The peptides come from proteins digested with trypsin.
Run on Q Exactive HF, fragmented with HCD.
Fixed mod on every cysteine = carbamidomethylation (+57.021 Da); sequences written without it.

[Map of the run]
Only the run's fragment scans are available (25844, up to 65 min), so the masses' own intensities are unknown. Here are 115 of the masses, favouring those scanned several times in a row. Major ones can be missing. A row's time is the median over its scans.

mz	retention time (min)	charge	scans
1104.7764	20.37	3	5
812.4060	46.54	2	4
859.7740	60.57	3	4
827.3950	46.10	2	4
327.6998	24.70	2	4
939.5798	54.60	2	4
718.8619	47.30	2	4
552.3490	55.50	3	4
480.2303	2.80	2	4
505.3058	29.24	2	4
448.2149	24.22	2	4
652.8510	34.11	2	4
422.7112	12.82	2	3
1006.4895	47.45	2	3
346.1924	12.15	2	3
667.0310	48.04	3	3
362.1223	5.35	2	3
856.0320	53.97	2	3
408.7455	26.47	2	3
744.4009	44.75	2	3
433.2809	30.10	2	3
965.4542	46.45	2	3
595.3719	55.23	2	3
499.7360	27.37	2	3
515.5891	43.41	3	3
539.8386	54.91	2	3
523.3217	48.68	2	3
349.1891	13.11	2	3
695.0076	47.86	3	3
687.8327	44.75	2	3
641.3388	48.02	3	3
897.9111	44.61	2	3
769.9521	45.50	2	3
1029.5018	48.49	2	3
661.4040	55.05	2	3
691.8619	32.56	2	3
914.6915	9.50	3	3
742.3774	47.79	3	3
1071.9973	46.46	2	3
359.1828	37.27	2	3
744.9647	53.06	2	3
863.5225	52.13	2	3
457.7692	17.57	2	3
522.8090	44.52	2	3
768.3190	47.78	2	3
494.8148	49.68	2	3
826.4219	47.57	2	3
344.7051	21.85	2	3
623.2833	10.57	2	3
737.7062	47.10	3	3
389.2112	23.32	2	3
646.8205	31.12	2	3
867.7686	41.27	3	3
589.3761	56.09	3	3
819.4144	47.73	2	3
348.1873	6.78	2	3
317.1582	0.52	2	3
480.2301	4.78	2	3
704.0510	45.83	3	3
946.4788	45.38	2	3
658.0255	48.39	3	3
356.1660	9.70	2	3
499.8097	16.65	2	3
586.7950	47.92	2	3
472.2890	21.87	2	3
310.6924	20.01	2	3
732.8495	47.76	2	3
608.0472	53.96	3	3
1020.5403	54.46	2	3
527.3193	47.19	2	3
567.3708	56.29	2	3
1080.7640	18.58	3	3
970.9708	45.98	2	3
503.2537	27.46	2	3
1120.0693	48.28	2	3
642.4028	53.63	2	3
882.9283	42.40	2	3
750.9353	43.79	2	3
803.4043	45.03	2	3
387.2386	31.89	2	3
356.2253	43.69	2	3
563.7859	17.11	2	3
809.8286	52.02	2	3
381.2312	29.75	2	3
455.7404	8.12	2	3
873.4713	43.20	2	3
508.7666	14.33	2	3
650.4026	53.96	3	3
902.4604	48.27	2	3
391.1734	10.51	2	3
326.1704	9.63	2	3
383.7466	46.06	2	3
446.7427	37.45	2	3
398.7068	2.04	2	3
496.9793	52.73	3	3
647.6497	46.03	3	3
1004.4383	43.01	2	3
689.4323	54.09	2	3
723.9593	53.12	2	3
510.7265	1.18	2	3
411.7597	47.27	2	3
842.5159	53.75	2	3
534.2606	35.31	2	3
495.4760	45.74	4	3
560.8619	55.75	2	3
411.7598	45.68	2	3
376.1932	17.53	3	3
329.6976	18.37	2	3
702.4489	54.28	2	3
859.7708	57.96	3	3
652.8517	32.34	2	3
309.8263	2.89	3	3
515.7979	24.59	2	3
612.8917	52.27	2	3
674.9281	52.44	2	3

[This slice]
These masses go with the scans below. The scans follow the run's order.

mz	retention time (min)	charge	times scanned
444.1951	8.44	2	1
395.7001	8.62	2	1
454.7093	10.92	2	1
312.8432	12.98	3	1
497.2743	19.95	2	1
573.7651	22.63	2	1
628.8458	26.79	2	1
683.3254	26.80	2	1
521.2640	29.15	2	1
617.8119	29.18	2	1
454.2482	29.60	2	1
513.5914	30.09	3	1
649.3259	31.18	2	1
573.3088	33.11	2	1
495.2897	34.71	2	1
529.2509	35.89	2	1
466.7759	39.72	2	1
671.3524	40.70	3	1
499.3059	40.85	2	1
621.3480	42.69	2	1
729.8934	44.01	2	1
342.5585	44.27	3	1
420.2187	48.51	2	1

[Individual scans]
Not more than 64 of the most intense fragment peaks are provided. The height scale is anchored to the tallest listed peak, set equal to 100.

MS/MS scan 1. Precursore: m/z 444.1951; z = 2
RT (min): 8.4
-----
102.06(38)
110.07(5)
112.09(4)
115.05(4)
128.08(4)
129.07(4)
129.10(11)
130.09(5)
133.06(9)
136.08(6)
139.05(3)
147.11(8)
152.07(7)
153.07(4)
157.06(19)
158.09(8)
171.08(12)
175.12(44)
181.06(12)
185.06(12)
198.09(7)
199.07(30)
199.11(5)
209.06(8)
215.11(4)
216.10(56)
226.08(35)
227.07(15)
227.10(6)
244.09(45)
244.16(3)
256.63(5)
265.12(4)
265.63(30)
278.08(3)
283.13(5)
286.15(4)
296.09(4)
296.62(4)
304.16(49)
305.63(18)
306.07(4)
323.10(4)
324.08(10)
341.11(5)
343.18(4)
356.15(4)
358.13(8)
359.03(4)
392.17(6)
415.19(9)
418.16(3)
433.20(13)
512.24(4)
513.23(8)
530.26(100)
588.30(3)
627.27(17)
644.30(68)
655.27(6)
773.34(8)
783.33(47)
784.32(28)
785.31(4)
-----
Interpreted peaks: 102.06 = immonium E; 112.09 = immonium R-NH3; 158.09 = y1-NH3; 175.12 = y1; 199.11 = internal PE-CO; 216.10 = a2; 226.08 = b2-H2O; 227.07 = b2-NH3; 227.10 = internal PE; 244.09 = b2; 256.63 = y4-H2O^2; 265.63 = y4^2; 286.15 = y2-H2O; 304.16 = y2; 341.11 = b3-NH3; 356.15 = internal PEE; 358.13 = b3; 415.19 = y3-H2O; 433.20 = y3; 512.24 = y4-H2O; 513.23 = y4-NH3; 530.26 = y4; 627.27 = y5-NH3; 644.30 = y5; 773.34 = y6
Candidate peptides:
1) NENPEER (99%)

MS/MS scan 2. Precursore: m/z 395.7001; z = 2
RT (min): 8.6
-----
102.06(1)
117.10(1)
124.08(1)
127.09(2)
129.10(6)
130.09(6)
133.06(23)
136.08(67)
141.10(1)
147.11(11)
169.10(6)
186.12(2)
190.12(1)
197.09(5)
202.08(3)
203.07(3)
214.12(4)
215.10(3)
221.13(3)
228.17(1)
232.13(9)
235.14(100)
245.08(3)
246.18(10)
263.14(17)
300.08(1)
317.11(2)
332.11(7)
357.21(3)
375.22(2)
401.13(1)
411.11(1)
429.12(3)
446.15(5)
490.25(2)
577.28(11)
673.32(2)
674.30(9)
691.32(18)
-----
Interpreted peaks: 102.06 = immonium E; 129.10 = y1-H2O; 130.09 = y1-NH3; 147.11 = y1; 186.12 = a2; 197.09 = b2-NH3; 214.12 = b2; 228.17 = y2-H2O; 246.18 = y2; 317.11 = internal NSD; 332.11 = internal SDE; 357.21 = y3-H2O; 375.22 = y3; 446.15 = internal NSDE; 490.25 = y4; 577.28 = y5; 673.32 = y6-H2O; 674.30 = y6-NH3; 691.32 = y6
Candidate peptides:
1) VNSDEVK (99%)

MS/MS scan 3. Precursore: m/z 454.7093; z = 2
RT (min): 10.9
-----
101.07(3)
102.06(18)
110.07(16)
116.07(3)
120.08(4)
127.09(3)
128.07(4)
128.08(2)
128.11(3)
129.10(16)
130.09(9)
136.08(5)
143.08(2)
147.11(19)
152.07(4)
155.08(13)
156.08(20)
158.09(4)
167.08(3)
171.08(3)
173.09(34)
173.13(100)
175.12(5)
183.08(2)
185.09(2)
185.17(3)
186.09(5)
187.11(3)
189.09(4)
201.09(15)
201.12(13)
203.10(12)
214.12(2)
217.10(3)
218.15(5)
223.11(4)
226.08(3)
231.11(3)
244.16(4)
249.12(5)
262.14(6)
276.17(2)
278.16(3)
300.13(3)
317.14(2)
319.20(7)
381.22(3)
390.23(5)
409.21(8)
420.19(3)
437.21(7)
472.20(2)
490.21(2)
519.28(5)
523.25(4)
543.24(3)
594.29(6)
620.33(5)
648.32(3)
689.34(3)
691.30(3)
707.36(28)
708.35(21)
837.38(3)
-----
Interpreted peaks: 102.06 = immonium E; 120.08 = immonium F; 129.10 = y1-H2O; 130.09 = y1-NH3; 147.11 = y1; 173.09 = a2; 183.08 = b2-H2O; 201.09 = b2; 262.14 = y2; 409.21 = y3; 523.25 = y4; 594.29 = y5; 691.30 = y6-NH3; 837.38 = y7
Candidate peptides:
1) AENANFDK (99%)

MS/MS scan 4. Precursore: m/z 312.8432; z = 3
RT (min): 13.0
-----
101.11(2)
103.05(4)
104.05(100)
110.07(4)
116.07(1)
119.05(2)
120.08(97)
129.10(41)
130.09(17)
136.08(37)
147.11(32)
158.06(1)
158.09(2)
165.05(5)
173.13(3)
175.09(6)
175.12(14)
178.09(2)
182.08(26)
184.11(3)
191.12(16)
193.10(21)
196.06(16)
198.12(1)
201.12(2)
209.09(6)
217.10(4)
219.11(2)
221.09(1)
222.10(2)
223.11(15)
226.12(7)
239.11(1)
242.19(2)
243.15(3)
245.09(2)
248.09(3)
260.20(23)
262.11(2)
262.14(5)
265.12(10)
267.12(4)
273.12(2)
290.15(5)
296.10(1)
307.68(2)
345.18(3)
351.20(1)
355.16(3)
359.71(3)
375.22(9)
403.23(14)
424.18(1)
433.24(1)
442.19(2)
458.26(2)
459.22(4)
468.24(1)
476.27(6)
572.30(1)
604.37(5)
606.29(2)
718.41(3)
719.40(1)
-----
Interpreted peaks: 101.11 = immonium K; 120.08 = immonium F; 129.10 = y1-H2O; 130.09 = y1-NH3; 147.11 = y1; 191.12 = a2; 219.11 = b2; 242.19 = y2-H2O; 260.20 = y2; 345.18 = internal KTD; 351.20 = y6-NH3^2; 359.71 = y6^2; 375.22 = y3; 433.24 = y7^2; 458.26 = y4-H2O; 476.27 = y4; 604.37 = y5; 718.41 = y6
Candidate peptides:
1) AFNKTDLK (99%)

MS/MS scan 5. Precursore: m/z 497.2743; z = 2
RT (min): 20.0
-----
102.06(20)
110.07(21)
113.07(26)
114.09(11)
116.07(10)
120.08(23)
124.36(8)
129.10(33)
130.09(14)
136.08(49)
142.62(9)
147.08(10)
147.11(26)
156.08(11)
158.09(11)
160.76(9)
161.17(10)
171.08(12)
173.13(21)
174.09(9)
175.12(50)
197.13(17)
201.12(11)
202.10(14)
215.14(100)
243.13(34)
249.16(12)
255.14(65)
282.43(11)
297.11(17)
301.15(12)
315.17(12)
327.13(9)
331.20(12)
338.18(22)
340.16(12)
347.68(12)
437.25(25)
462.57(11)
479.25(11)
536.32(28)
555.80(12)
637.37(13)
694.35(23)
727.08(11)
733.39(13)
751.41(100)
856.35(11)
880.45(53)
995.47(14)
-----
Interpreted peaks: 102.06 = immonium E; 136.08 = immonium Y; 158.09 = y1-NH3; 173.13 = internal TV-CO; 175.12 = y1; 201.12 = internal TV; 215.14 = a2; 243.13 = b2; 315.17 = internal NTV; 338.18 = y2; 437.25 = y3; 536.32 = y4; 637.37 = y5; 751.41 = y6; 880.45 = y7
Candidate peptides:
1) IENTVVYR (90%)

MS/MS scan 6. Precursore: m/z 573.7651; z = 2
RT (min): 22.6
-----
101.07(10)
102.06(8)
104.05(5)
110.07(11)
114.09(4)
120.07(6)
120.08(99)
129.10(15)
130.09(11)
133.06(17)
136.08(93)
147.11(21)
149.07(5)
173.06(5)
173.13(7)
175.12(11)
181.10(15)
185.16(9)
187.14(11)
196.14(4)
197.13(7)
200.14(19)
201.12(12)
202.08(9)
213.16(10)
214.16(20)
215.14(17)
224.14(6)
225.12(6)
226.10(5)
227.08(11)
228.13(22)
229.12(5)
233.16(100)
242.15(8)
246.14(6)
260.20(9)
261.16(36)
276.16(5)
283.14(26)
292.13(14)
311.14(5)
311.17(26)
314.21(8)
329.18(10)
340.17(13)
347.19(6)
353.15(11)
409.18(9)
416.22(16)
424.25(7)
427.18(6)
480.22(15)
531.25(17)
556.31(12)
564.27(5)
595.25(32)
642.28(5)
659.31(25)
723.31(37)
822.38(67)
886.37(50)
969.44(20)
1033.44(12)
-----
Interpreted peaks: 101.07 = immonium Q; 104.05 = immonium M; 120.08 = immonium F; 136.08 = immonium Y; 175.12 = y1; 233.16 = a2; 261.16 = b2; 283.14 = internal FY-CO; 292.13 = internal YQ; 311.14 = internal FY; 353.15 = y6-H2O^2; 416.22 = y4-CH4SO; 480.22 = y4; 531.25 = y5-CH4SO; 595.25 = y5; 659.31 = y6-CH4SO; 723.31 = y6; 822.38 = y7-CH4SO; 886.37 = y7; 969.44 = y8-CH4SO; 1033.44 = y8
Candidate peptides:
1) IFYQDAM[+15.9949]SR (99%)

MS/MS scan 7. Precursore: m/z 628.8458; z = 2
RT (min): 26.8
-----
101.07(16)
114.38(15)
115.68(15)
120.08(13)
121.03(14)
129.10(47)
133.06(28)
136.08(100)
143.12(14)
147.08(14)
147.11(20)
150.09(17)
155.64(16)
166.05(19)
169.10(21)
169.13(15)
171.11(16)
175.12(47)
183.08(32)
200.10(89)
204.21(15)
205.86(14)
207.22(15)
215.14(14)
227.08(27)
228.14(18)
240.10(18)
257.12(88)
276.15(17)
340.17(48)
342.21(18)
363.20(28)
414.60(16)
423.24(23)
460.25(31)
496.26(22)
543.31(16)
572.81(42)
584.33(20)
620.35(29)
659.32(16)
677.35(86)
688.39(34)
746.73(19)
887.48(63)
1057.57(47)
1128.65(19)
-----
Interpreted peaks: 101.07 = immonium Q; 129.10 = y1-H2O; 147.11 = y1; 183.08 = b2-NH3; 200.10 = b2; 240.10 = b3-NH3; 257.12 = b3; 276.15 = y2; 423.24 = b5-H2O; 584.33 = y11-H2O^2; 688.39 = y6; 887.48 = y8; 1057.57 = y10
Candidate peptides:
1) AQGIAQGELIEK (99%)

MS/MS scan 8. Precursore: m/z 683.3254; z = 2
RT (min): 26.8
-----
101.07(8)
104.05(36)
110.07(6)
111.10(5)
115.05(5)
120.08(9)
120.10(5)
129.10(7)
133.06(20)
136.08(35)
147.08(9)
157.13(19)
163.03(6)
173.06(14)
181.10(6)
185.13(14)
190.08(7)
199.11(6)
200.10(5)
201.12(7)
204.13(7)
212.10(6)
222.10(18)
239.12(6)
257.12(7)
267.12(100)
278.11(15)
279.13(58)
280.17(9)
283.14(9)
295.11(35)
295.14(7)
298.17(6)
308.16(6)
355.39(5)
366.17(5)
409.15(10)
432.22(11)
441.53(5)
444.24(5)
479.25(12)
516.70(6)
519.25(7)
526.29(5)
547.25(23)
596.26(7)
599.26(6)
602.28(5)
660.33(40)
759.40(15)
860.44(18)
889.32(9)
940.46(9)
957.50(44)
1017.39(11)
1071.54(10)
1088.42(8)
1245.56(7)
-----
Interpreted peaks: 104.05 = immonium M; 129.10 = y1-H2O; 136.08 = immonium Y; 181.10 = internal PT-H2O; 199.11 = internal PT; 201.12 = internal TV; 204.13 = y2; 212.10 = internal NP; 267.12 = a2; 278.11 = internal YN; 280.17 = internal PTV-H2O; 295.11 = b2; 298.17 = internal PTV; 409.15 = b3; 432.22 = y4; 479.25 = y9^2; 547.25 = y5; 660.33 = y6; 759.40 = y7; 860.44 = y8; 940.46 = y9-NH3; 957.50 = y9; 1071.54 = y10
Candidate peptides:
1) MYNPTVIDNNGK (99%)

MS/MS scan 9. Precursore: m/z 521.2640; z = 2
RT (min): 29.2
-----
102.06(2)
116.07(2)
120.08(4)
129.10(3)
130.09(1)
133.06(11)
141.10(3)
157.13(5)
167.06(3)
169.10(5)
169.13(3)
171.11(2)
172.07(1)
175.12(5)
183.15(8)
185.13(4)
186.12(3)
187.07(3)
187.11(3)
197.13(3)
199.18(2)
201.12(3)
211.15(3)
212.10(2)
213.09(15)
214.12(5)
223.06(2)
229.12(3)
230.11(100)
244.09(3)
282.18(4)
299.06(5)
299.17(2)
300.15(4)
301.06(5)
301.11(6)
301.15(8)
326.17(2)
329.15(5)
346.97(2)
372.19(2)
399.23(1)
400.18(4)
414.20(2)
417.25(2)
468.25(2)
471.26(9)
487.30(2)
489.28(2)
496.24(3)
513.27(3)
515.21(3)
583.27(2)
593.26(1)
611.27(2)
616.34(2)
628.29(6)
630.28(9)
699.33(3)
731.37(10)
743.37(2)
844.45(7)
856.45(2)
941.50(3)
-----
Interpreted peaks: 102.06 = immonium E; 133.06 = y1; 141.10 = internal AP-CO; 157.13 = internal IA-CO; 169.10 = internal AP; 171.11 = b2; 185.13 = internal IA; 186.12 = internal NV-CO; 187.07 = internal GE; 201.12 = internal DI-CO; 212.10 = y2-H2O; 213.09 = y2-NH3; 214.12 = internal NV; 229.12 = internal DI; 230.11 = y2; 244.09 = internal EN; 282.18 = internal IAP; 300.15 = b3; 301.11 = internal GEN; 301.15 = y3; 329.15 = internal NVD; 400.18 = internal GENV; 414.20 = b4; 496.24 = b5-NH3; 513.27 = b5; 611.27 = b6-NH3; 628.29 = b6
Candidate peptides:
1) IGENVDIAPN (99%)

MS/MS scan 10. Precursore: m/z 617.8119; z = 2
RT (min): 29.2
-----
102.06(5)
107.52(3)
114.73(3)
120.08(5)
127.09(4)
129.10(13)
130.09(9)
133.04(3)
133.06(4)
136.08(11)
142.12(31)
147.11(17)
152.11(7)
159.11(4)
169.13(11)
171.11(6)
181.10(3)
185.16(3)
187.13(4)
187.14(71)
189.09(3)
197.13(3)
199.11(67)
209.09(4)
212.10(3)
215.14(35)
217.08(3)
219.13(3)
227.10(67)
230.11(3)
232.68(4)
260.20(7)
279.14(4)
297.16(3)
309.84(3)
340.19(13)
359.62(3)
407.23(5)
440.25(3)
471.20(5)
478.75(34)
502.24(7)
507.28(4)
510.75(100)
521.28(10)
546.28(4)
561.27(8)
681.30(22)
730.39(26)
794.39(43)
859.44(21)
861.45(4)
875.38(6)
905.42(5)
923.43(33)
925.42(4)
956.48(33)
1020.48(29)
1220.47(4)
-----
Interpreted peaks: 102.06 = immonium E; 129.10 = y1-H2O; 130.09 = y1-NH3; 133.04 = immonium C(cam); 147.11 = y1; 171.11 = internal TP-CO; 181.10 = internal TP-H2O; 187.14 = a2; 197.13 = b2-H2O; 199.11 = internal TP; 209.09 = internal PE-H2O; 215.14 = b2; 227.10 = internal PE; 260.20 = y2; 340.19 = internal PEL; 407.23 = y3; 478.75 = y8-CH4SO^2; 510.75 = y8^2; 521.28 = y4; 561.27 = y9^2; 681.30 = y5; 730.39 = y6-CH4SO; 794.39 = y6; 859.44 = y7-CH4SO; 905.42 = y7-H2O; 923.43 = y7; 956.48 = y8-CH4SO; 1020.48 = y8
Candidate peptides:
1) ITPELCNM[+15.9949]LK (99%)

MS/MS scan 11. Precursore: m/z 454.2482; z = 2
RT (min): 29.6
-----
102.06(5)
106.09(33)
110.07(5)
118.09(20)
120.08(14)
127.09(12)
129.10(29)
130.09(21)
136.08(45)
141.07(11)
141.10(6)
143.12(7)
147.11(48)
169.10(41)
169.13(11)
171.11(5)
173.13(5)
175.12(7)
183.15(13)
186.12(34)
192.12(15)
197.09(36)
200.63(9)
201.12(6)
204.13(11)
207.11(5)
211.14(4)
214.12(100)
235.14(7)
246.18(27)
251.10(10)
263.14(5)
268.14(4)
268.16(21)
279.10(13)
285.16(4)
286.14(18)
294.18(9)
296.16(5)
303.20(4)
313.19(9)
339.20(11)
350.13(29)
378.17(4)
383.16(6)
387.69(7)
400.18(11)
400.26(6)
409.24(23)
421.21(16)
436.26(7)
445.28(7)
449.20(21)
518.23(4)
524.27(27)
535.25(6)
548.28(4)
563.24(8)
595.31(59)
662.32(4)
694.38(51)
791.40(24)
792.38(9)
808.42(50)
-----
Interpreted peaks: 129.10 = y1-H2O; 130.09 = y1-NH3; 136.08 = immonium Y; 143.12 = internal VA-CO; 147.11 = y1; 171.11 = internal VA; 186.12 = a2; 197.09 = b2-NH3; 214.12 = b2; 235.14 = internal YV-CO; 246.18 = y2; 251.10 = internal DY-CO; 263.14 = internal YV; 279.10 = internal DY; 285.16 = internal NVA; 286.14 = internal VAD; 296.16 = b3-NH3; 313.19 = b3; 350.13 = internal ADY; 378.17 = internal DYV; 400.18 = internal NVAD; 409.24 = y3; 449.20 = internal VADY; 524.27 = y4; 595.31 = y5; 662.32 = b6; 694.38 = y6; 791.40 = y7-NH3; 808.42 = y7
Candidate peptides:
1) VNVADYVK (99%)

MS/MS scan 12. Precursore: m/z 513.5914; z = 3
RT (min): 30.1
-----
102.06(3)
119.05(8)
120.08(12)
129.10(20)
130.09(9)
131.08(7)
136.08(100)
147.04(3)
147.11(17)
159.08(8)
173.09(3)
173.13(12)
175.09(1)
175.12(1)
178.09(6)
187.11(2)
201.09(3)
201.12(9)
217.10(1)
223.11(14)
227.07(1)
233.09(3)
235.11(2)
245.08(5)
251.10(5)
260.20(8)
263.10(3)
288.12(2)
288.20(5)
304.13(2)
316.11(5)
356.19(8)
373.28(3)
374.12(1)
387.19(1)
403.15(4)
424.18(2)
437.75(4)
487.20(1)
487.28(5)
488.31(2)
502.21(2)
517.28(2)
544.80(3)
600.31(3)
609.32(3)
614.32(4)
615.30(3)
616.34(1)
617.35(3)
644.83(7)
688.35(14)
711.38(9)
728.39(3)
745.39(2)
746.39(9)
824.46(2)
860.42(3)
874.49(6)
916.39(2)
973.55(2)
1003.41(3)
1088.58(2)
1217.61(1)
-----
Interpreted peaks: 102.06 = immonium E; 129.10 = y1-H2O; 130.09 = y1-NH3; 131.08 = internal SA-CO; 136.08 = immonium Y; 147.11 = y1; 159.08 = internal SA; 173.09 = internal AE-CO; 201.09 = internal AE; 223.11 = a2; 227.07 = internal ED-H2O; 233.09 = b2-H2O; 245.08 = internal ED; 251.10 = b2; 260.20 = y2; 288.12 = internal SAE; 304.13 = b3-H2O; 316.11 = internal AED; 373.28 = y3; 374.12 = internal EED; 387.19 = internal KEE; 403.15 = internal SAED; 437.75 = y7^2; 487.20 = internal EEDI; 487.28 = y8^2; 488.31 = y4; 502.21 = internal KEED; 544.80 = y9^2; 600.31 = y10-H2O^2; 609.32 = y10^2; 617.35 = y5; 644.83 = y11^2; 688.35 = y12^2; 728.39 = y6-H2O; 746.39 = y6; 874.49 = y7; 973.55 = y8; 1088.58 = y9
Candidate peptides:
1) YSAEDVKEEDILK (99%)

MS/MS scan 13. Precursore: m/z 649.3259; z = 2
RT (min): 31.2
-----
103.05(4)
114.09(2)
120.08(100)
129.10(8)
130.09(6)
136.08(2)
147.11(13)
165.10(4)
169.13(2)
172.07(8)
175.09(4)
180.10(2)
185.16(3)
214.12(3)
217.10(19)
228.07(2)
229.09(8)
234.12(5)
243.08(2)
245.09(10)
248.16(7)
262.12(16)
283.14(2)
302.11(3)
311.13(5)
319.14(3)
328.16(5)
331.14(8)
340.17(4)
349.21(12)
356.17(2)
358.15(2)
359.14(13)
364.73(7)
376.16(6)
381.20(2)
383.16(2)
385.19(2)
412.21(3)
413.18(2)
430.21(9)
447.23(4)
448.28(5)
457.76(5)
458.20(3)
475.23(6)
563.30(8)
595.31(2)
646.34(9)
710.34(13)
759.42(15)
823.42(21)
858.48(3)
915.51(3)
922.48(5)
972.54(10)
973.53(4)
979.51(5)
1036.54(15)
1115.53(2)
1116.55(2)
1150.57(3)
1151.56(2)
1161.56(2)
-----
Interpreted peaks: 120.08 = immonium F; 129.10 = y1-H2O; 130.09 = y1-NH3; 147.11 = y1; 172.07 = internal NG; 214.12 = internal GGV; 229.09 = internal NGG; 234.12 = a2; 245.09 = b2-NH3; 248.16 = y2; 262.12 = b2; 302.11 = b3-NH3; 319.14 = b3; 328.16 = internal NGGV; 349.21 = y3; 358.15 = b4-H2O; 359.14 = b4-NH3; 376.16 = b4; 412.21 = y7^2; 447.23 = a5; 448.28 = y4; 458.20 = b5-NH3; 475.23 = b5; 563.30 = y5; 646.34 = y6-CH4SO; 710.34 = y6; 759.42 = y7-CH4SO; 823.42 = y7; 915.51 = y9-CH4SO; 922.48 = y8; 972.54 = y10-CH4SO; 979.51 = y9; 1036.54 = y10; 1150.57 = y11; 1151.56 = b11
Candidate peptides:
1) FNGGVIM[+15.9949]DVTTK (99%)

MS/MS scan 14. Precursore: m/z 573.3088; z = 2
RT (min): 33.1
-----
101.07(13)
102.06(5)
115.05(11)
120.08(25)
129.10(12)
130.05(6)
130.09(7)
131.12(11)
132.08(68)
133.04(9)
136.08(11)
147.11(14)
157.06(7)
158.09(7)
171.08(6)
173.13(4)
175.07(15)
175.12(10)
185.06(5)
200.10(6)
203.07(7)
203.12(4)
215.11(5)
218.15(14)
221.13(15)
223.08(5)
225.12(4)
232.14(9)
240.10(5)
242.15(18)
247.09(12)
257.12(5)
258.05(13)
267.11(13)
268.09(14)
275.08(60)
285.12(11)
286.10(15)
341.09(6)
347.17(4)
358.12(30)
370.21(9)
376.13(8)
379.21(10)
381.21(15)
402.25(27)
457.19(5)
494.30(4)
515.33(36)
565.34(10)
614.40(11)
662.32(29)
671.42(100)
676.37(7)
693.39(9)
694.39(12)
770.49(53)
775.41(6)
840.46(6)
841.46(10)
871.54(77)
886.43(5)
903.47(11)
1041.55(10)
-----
Interpreted peaks: 133.04 = immonium C(cam); 158.09 = y1-NH3; 175.12 = y1; 215.11 = y2-NH3; 232.14 = y2; 247.09 = a2; 258.05 = b2-NH3; 275.08 = b2; 358.12 = b3-H2O; 376.13 = b3; 402.25 = y4; 457.19 = b4-H2O; 515.33 = y5; 614.40 = y6; 671.42 = y7; 770.49 = y8; 871.54 = y9
Candidate peptides:
1) NCTVGVIGLGR (99%)

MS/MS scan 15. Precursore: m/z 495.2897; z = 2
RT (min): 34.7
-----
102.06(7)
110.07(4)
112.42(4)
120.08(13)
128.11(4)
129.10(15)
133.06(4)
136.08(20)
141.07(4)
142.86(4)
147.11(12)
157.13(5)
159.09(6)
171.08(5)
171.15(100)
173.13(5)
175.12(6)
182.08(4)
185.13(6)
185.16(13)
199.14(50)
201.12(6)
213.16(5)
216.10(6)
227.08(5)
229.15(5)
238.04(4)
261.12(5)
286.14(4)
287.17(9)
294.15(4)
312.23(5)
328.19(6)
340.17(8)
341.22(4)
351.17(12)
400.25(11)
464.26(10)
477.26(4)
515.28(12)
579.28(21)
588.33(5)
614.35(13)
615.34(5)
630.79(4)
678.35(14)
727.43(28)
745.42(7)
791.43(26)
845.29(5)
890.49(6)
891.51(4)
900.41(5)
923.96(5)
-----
Interpreted peaks: 129.10 = y1-H2O; 147.11 = y1; 171.15 = a2; 185.16 = internal VL-CO; 199.14 = b2; 213.16 = internal VL; 286.14 = internal DLG; 287.17 = y3-CH4SO; 294.15 = y2; 312.23 = b3; 328.19 = internal LVD; 351.17 = y3; 400.25 = y4-CH4SO; 464.26 = y4; 515.28 = y5-CH4SO; 579.28 = y5; 614.35 = y6-CH4SO; 678.35 = y6; 727.43 = y7-CH4SO; 791.43 = y7; 890.49 = y8
Candidate peptides:
1) VVLVDLGM[+15.9949]K (99%)

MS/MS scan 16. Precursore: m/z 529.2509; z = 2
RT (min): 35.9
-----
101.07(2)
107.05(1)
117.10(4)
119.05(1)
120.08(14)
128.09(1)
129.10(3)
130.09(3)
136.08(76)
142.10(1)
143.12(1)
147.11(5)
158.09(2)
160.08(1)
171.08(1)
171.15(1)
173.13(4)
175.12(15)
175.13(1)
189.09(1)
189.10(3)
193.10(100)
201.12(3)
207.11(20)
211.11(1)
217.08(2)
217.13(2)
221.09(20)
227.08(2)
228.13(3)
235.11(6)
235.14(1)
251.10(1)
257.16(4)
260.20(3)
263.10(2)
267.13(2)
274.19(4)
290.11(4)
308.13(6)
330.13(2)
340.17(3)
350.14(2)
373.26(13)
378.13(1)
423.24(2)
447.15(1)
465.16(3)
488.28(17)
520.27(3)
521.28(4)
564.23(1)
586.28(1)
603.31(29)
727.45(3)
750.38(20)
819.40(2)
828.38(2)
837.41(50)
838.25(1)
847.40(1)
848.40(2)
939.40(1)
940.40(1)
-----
Interpreted peaks: 120.08 = immonium F; 136.08 = immonium Y; 158.09 = y1-NH3; 175.12 = y1; 193.10 = a2; 207.11 = internal SF-CO; 221.09 = b2; 235.11 = internal SF; 251.10 = internal YS; 257.16 = y2-NH3; 263.10 = internal FD; 274.19 = y2; 290.11 = b3-H2O; 308.13 = b3; 330.13 = internal DDV; 350.14 = internal SFD; 373.26 = y3; 378.13 = internal FDD; 465.16 = internal SFDD; 488.28 = y4; 586.28 = y5-NH3; 603.31 = y5; 750.38 = y6; 819.40 = y7-H2O; 837.41 = y7
Candidate peptides:
1) GYSFDDVVR (99%)

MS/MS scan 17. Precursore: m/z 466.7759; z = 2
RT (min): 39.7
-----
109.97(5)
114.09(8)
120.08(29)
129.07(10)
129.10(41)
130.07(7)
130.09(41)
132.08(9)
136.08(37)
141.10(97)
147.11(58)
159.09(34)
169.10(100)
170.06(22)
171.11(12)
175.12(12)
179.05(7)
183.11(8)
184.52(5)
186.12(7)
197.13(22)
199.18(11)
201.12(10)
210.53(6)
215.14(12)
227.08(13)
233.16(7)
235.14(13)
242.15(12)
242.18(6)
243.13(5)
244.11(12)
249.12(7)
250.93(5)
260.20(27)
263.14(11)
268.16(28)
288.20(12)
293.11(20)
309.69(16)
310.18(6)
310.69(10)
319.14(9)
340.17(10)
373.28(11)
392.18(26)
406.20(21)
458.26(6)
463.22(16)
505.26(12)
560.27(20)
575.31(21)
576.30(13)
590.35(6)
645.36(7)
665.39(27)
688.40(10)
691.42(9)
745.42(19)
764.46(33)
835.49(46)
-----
Interpreted peaks: 129.10 = y1-H2O; 130.09 = y1-NH3; 136.08 = immonium Y; 141.10 = a2; 147.11 = y1; 169.10 = b2; 171.11 = internal AV; 215.14 = internal EL-CO; 235.14 = internal VY-CO; 243.13 = internal EL; 260.20 = y2; 263.14 = internal VY; 268.16 = b3; 293.11 = internal YE; 373.28 = y3; 392.18 = internal VYE; 406.20 = internal YEL; 463.22 = internal AVYE; 505.26 = internal VYEL; 560.27 = b5; 665.39 = y5; 764.46 = y6; 835.49 = y7
Candidate peptides:
1) PAVYELLK (99%)

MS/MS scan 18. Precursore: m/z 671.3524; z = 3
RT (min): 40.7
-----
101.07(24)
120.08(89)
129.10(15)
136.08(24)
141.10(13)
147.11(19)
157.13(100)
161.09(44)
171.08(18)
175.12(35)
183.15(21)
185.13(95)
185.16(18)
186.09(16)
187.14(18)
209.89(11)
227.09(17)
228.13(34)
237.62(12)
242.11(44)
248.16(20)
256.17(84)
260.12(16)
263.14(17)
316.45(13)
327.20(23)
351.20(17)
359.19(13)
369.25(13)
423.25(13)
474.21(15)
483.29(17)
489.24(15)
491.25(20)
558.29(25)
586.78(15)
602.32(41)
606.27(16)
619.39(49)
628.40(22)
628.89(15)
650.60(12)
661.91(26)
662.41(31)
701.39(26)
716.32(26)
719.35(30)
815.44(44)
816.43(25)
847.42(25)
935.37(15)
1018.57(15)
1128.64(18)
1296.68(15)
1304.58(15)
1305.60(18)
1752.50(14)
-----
Interpreted peaks: 101.07 = immonium Q; 161.09 = a2; 171.08 = b2-H2O; 175.12 = y1; 242.11 = b3-H2O; 260.12 = b3; 327.20 = internal INV; 351.20 = y6^2; 359.19 = b4; 474.21 = b5; 489.24 = y4; 602.32 = y5; 701.39 = y6; 716.32 = b7; 815.44 = y7; 1128.64 = y10
Candidate peptides:
1) STAVDNQPAVTINVLQGER (99%)

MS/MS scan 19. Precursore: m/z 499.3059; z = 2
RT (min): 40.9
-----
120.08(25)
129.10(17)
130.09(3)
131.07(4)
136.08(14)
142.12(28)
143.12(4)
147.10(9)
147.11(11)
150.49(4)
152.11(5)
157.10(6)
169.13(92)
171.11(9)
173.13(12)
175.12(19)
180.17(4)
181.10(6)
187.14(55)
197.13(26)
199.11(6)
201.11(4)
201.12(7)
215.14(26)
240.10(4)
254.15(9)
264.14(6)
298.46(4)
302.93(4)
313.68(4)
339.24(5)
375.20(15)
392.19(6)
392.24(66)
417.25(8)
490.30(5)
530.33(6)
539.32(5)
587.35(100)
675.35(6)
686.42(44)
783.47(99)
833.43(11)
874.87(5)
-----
Interpreted peaks: 129.10 = internal VG-CO; 143.12 = internal GL-CO; 157.10 = internal VG; 171.11 = internal GL; 175.12 = y1; 181.10 = internal TP-H2O; 187.14 = a2; 197.13 = b2-H2O; 199.11 = internal TP; 215.14 = b2; 254.15 = internal PVG; 392.24 = y7^2; 417.25 = y3; 490.30 = precursor-H2O^2; 530.33 = y4; 587.35 = y5; 686.42 = y6; 783.47 = y7
Candidate peptides:
1) ITPVGLLER (99%)

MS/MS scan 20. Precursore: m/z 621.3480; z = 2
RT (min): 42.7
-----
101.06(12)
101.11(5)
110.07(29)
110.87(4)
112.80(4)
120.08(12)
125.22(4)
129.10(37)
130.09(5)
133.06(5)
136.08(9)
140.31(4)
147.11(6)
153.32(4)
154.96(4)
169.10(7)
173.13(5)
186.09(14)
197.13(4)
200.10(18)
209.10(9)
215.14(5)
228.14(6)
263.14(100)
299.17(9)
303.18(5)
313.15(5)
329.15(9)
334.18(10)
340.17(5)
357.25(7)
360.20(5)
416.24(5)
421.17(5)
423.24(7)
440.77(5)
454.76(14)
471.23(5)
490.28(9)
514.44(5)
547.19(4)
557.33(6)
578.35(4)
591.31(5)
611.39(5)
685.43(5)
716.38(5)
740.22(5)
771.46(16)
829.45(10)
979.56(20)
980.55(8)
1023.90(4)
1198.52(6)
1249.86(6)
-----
Interpreted peaks: 101.11 = a1; 110.07 = immonium H; 120.08 = immonium F; 169.10 = internal AP; 197.13 = internal IT-H2O; 209.10 = internal HA; 215.14 = internal IT; 263.14 = y2; 313.15 = b3-H2O; 334.18 = y3; 423.24 = internal TLHA; 454.76 = b8^2; 471.23 = y4; 490.28 = b9^2; 557.33 = b5; 771.46 = b7; 979.56 = b9
Candidate peptides:
1) KSDIITLHAPF (70%)

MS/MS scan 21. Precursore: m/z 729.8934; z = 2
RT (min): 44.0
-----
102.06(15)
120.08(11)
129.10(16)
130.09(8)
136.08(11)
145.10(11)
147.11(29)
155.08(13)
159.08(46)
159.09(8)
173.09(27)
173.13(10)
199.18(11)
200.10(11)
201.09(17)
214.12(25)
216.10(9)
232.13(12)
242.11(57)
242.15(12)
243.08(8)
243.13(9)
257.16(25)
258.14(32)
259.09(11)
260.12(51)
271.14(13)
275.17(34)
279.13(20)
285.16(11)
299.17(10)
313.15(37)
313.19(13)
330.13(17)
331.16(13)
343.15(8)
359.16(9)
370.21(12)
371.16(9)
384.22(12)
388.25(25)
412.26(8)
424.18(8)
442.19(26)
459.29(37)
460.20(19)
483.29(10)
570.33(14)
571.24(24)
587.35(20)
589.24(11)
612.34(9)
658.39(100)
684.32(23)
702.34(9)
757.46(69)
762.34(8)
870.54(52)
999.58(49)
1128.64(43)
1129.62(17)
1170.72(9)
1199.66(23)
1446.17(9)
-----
Interpreted peaks: 102.06 = immonium E; 129.10 = y1-H2O; 130.09 = y1-NH3; 145.10 = internal TA-CO; 147.11 = y1; 155.08 = internal TA-H2O; 159.08 = b2; 173.09 = internal TA; 200.10 = internal AQ; 201.09 = internal AE; 232.13 = a3; 242.11 = b3-H2O; 242.15 = internal IQ; 243.13 = internal EL; 257.16 = y2-H2O; 258.14 = y2-NH3; 259.09 = internal EE; 260.12 = b3; 271.14 = internal AQA; 275.17 = y2; 299.17 = internal VAQ; 313.15 = b4-H2O; 313.19 = internal QAI; 330.13 = internal AEE; 331.16 = b4; 359.16 = internal GTAE; 370.21 = internal VAQA; 384.22 = internal AQAI; 388.25 = y3; 412.26 = internal LVAQ; 442.19 = b5-H2O; 459.29 = y4; 460.20 = b5; 570.33 = y5-NH3; 571.24 = b6-H2O; 587.35 = y5; 589.24 = b6; 658.39 = y6; 684.32 = b7-H2O; 757.46 = y7; 870.54 = y8; 999.58 = y9; 1199.66 = y11
Candidate peptides:
1) TGTAEELVAQAIQK (99%)

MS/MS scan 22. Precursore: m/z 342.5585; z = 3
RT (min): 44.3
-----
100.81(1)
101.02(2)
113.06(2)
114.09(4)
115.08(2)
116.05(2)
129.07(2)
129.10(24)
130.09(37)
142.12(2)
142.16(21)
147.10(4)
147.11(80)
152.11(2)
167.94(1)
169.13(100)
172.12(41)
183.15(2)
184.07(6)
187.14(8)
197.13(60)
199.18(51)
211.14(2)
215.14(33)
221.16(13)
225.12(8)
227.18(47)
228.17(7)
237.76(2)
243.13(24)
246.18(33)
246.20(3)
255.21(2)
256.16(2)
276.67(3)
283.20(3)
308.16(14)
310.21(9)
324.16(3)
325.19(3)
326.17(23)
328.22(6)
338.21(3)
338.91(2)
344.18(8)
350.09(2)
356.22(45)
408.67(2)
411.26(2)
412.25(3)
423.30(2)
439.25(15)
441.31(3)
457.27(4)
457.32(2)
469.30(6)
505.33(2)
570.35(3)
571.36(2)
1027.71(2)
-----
Interpreted peaks: 129.10 = y1-H2O; 130.09 = y1-NH3; 147.11 = y1; 169.13 = internal PV-CO; 172.12 = y3^2; 183.15 = internal IP-CO; 187.14 = internal IT-CO; 197.13 = internal PV; 199.18 = a2; 211.14 = internal IP; 215.14 = internal IT; 225.12 = internal IE-H2O; 227.18 = b2; 243.13 = internal IE; 246.18 = y2; 310.21 = internal IPV; 326.17 = internal EIT-H2O; 328.22 = a3; 338.21 = b3-H2O; 344.18 = internal EIT; 356.22 = b3; 411.26 = internal TIPV; 441.31 = a4; 457.27 = internal IEIT; 469.30 = b4; 570.35 = b5
Candidate peptides:
1) IIEITIPVK (99%)

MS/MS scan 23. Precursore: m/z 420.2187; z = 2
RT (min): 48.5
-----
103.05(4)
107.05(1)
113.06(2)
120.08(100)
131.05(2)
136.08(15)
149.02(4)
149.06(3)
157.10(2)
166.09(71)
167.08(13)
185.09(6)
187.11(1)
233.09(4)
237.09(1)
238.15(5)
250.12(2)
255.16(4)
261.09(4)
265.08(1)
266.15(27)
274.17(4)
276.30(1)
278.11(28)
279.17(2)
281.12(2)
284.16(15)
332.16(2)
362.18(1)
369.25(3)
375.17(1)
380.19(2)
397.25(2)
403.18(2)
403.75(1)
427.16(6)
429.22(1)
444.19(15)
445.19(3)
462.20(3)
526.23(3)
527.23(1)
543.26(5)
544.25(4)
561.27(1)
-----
Interpreted peaks: 120.08 = immonium F; 136.08 = immonium Y; 157.10 = internal PS-CO; 166.09 = y1; 167.08 = internal PS-H2O; 185.09 = internal PS; 187.11 = internal SV; 250.12 = a2; 261.09 = b2-NH3; 266.15 = internal PSV-H2O; 278.11 = b2; 279.17 = y2; 284.16 = internal PSV; 375.17 = b3; 397.25 = internal PSVI; 444.19 = b4-H2O; 462.20 = b4; 543.26 = b5-H2O; 544.25 = b5-NH3; 561.27 = b5
Candidate peptides:
1) YNPSVIF (95%)

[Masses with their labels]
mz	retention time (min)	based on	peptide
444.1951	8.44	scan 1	NENPEER
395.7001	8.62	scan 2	VNSDEVK
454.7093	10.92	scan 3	AENANFDK
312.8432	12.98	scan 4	AFNKTDLK
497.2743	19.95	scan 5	IENTVVYR
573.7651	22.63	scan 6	IFYQDAM[+15.9949]SR
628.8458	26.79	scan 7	AQGIAQGELIEK
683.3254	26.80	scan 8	MYNPTVIDNNGK
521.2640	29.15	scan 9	IGENVDIAPN
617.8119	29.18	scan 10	ITPELCNM[+15.9949]LK
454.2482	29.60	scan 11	VNVADYVK
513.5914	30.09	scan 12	YSAEDVKEEDILK
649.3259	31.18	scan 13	FNGGVIM[+15.9949]DVTTK
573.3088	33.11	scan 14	NCTVGVIGLGR
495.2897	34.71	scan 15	VVLVDLGM[+15.9949]K
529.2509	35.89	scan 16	GYSFDDVVR
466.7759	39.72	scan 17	PAVYELLK
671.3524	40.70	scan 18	STAVDNQPAVTINVLQGER
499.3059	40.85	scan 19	ITPVGLLER
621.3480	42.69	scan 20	KSDIITLHAPF (uncertain)
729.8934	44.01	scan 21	TGTAEELVAQAIQK
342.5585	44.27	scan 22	IIEITIPVK
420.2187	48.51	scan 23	YNPSVIF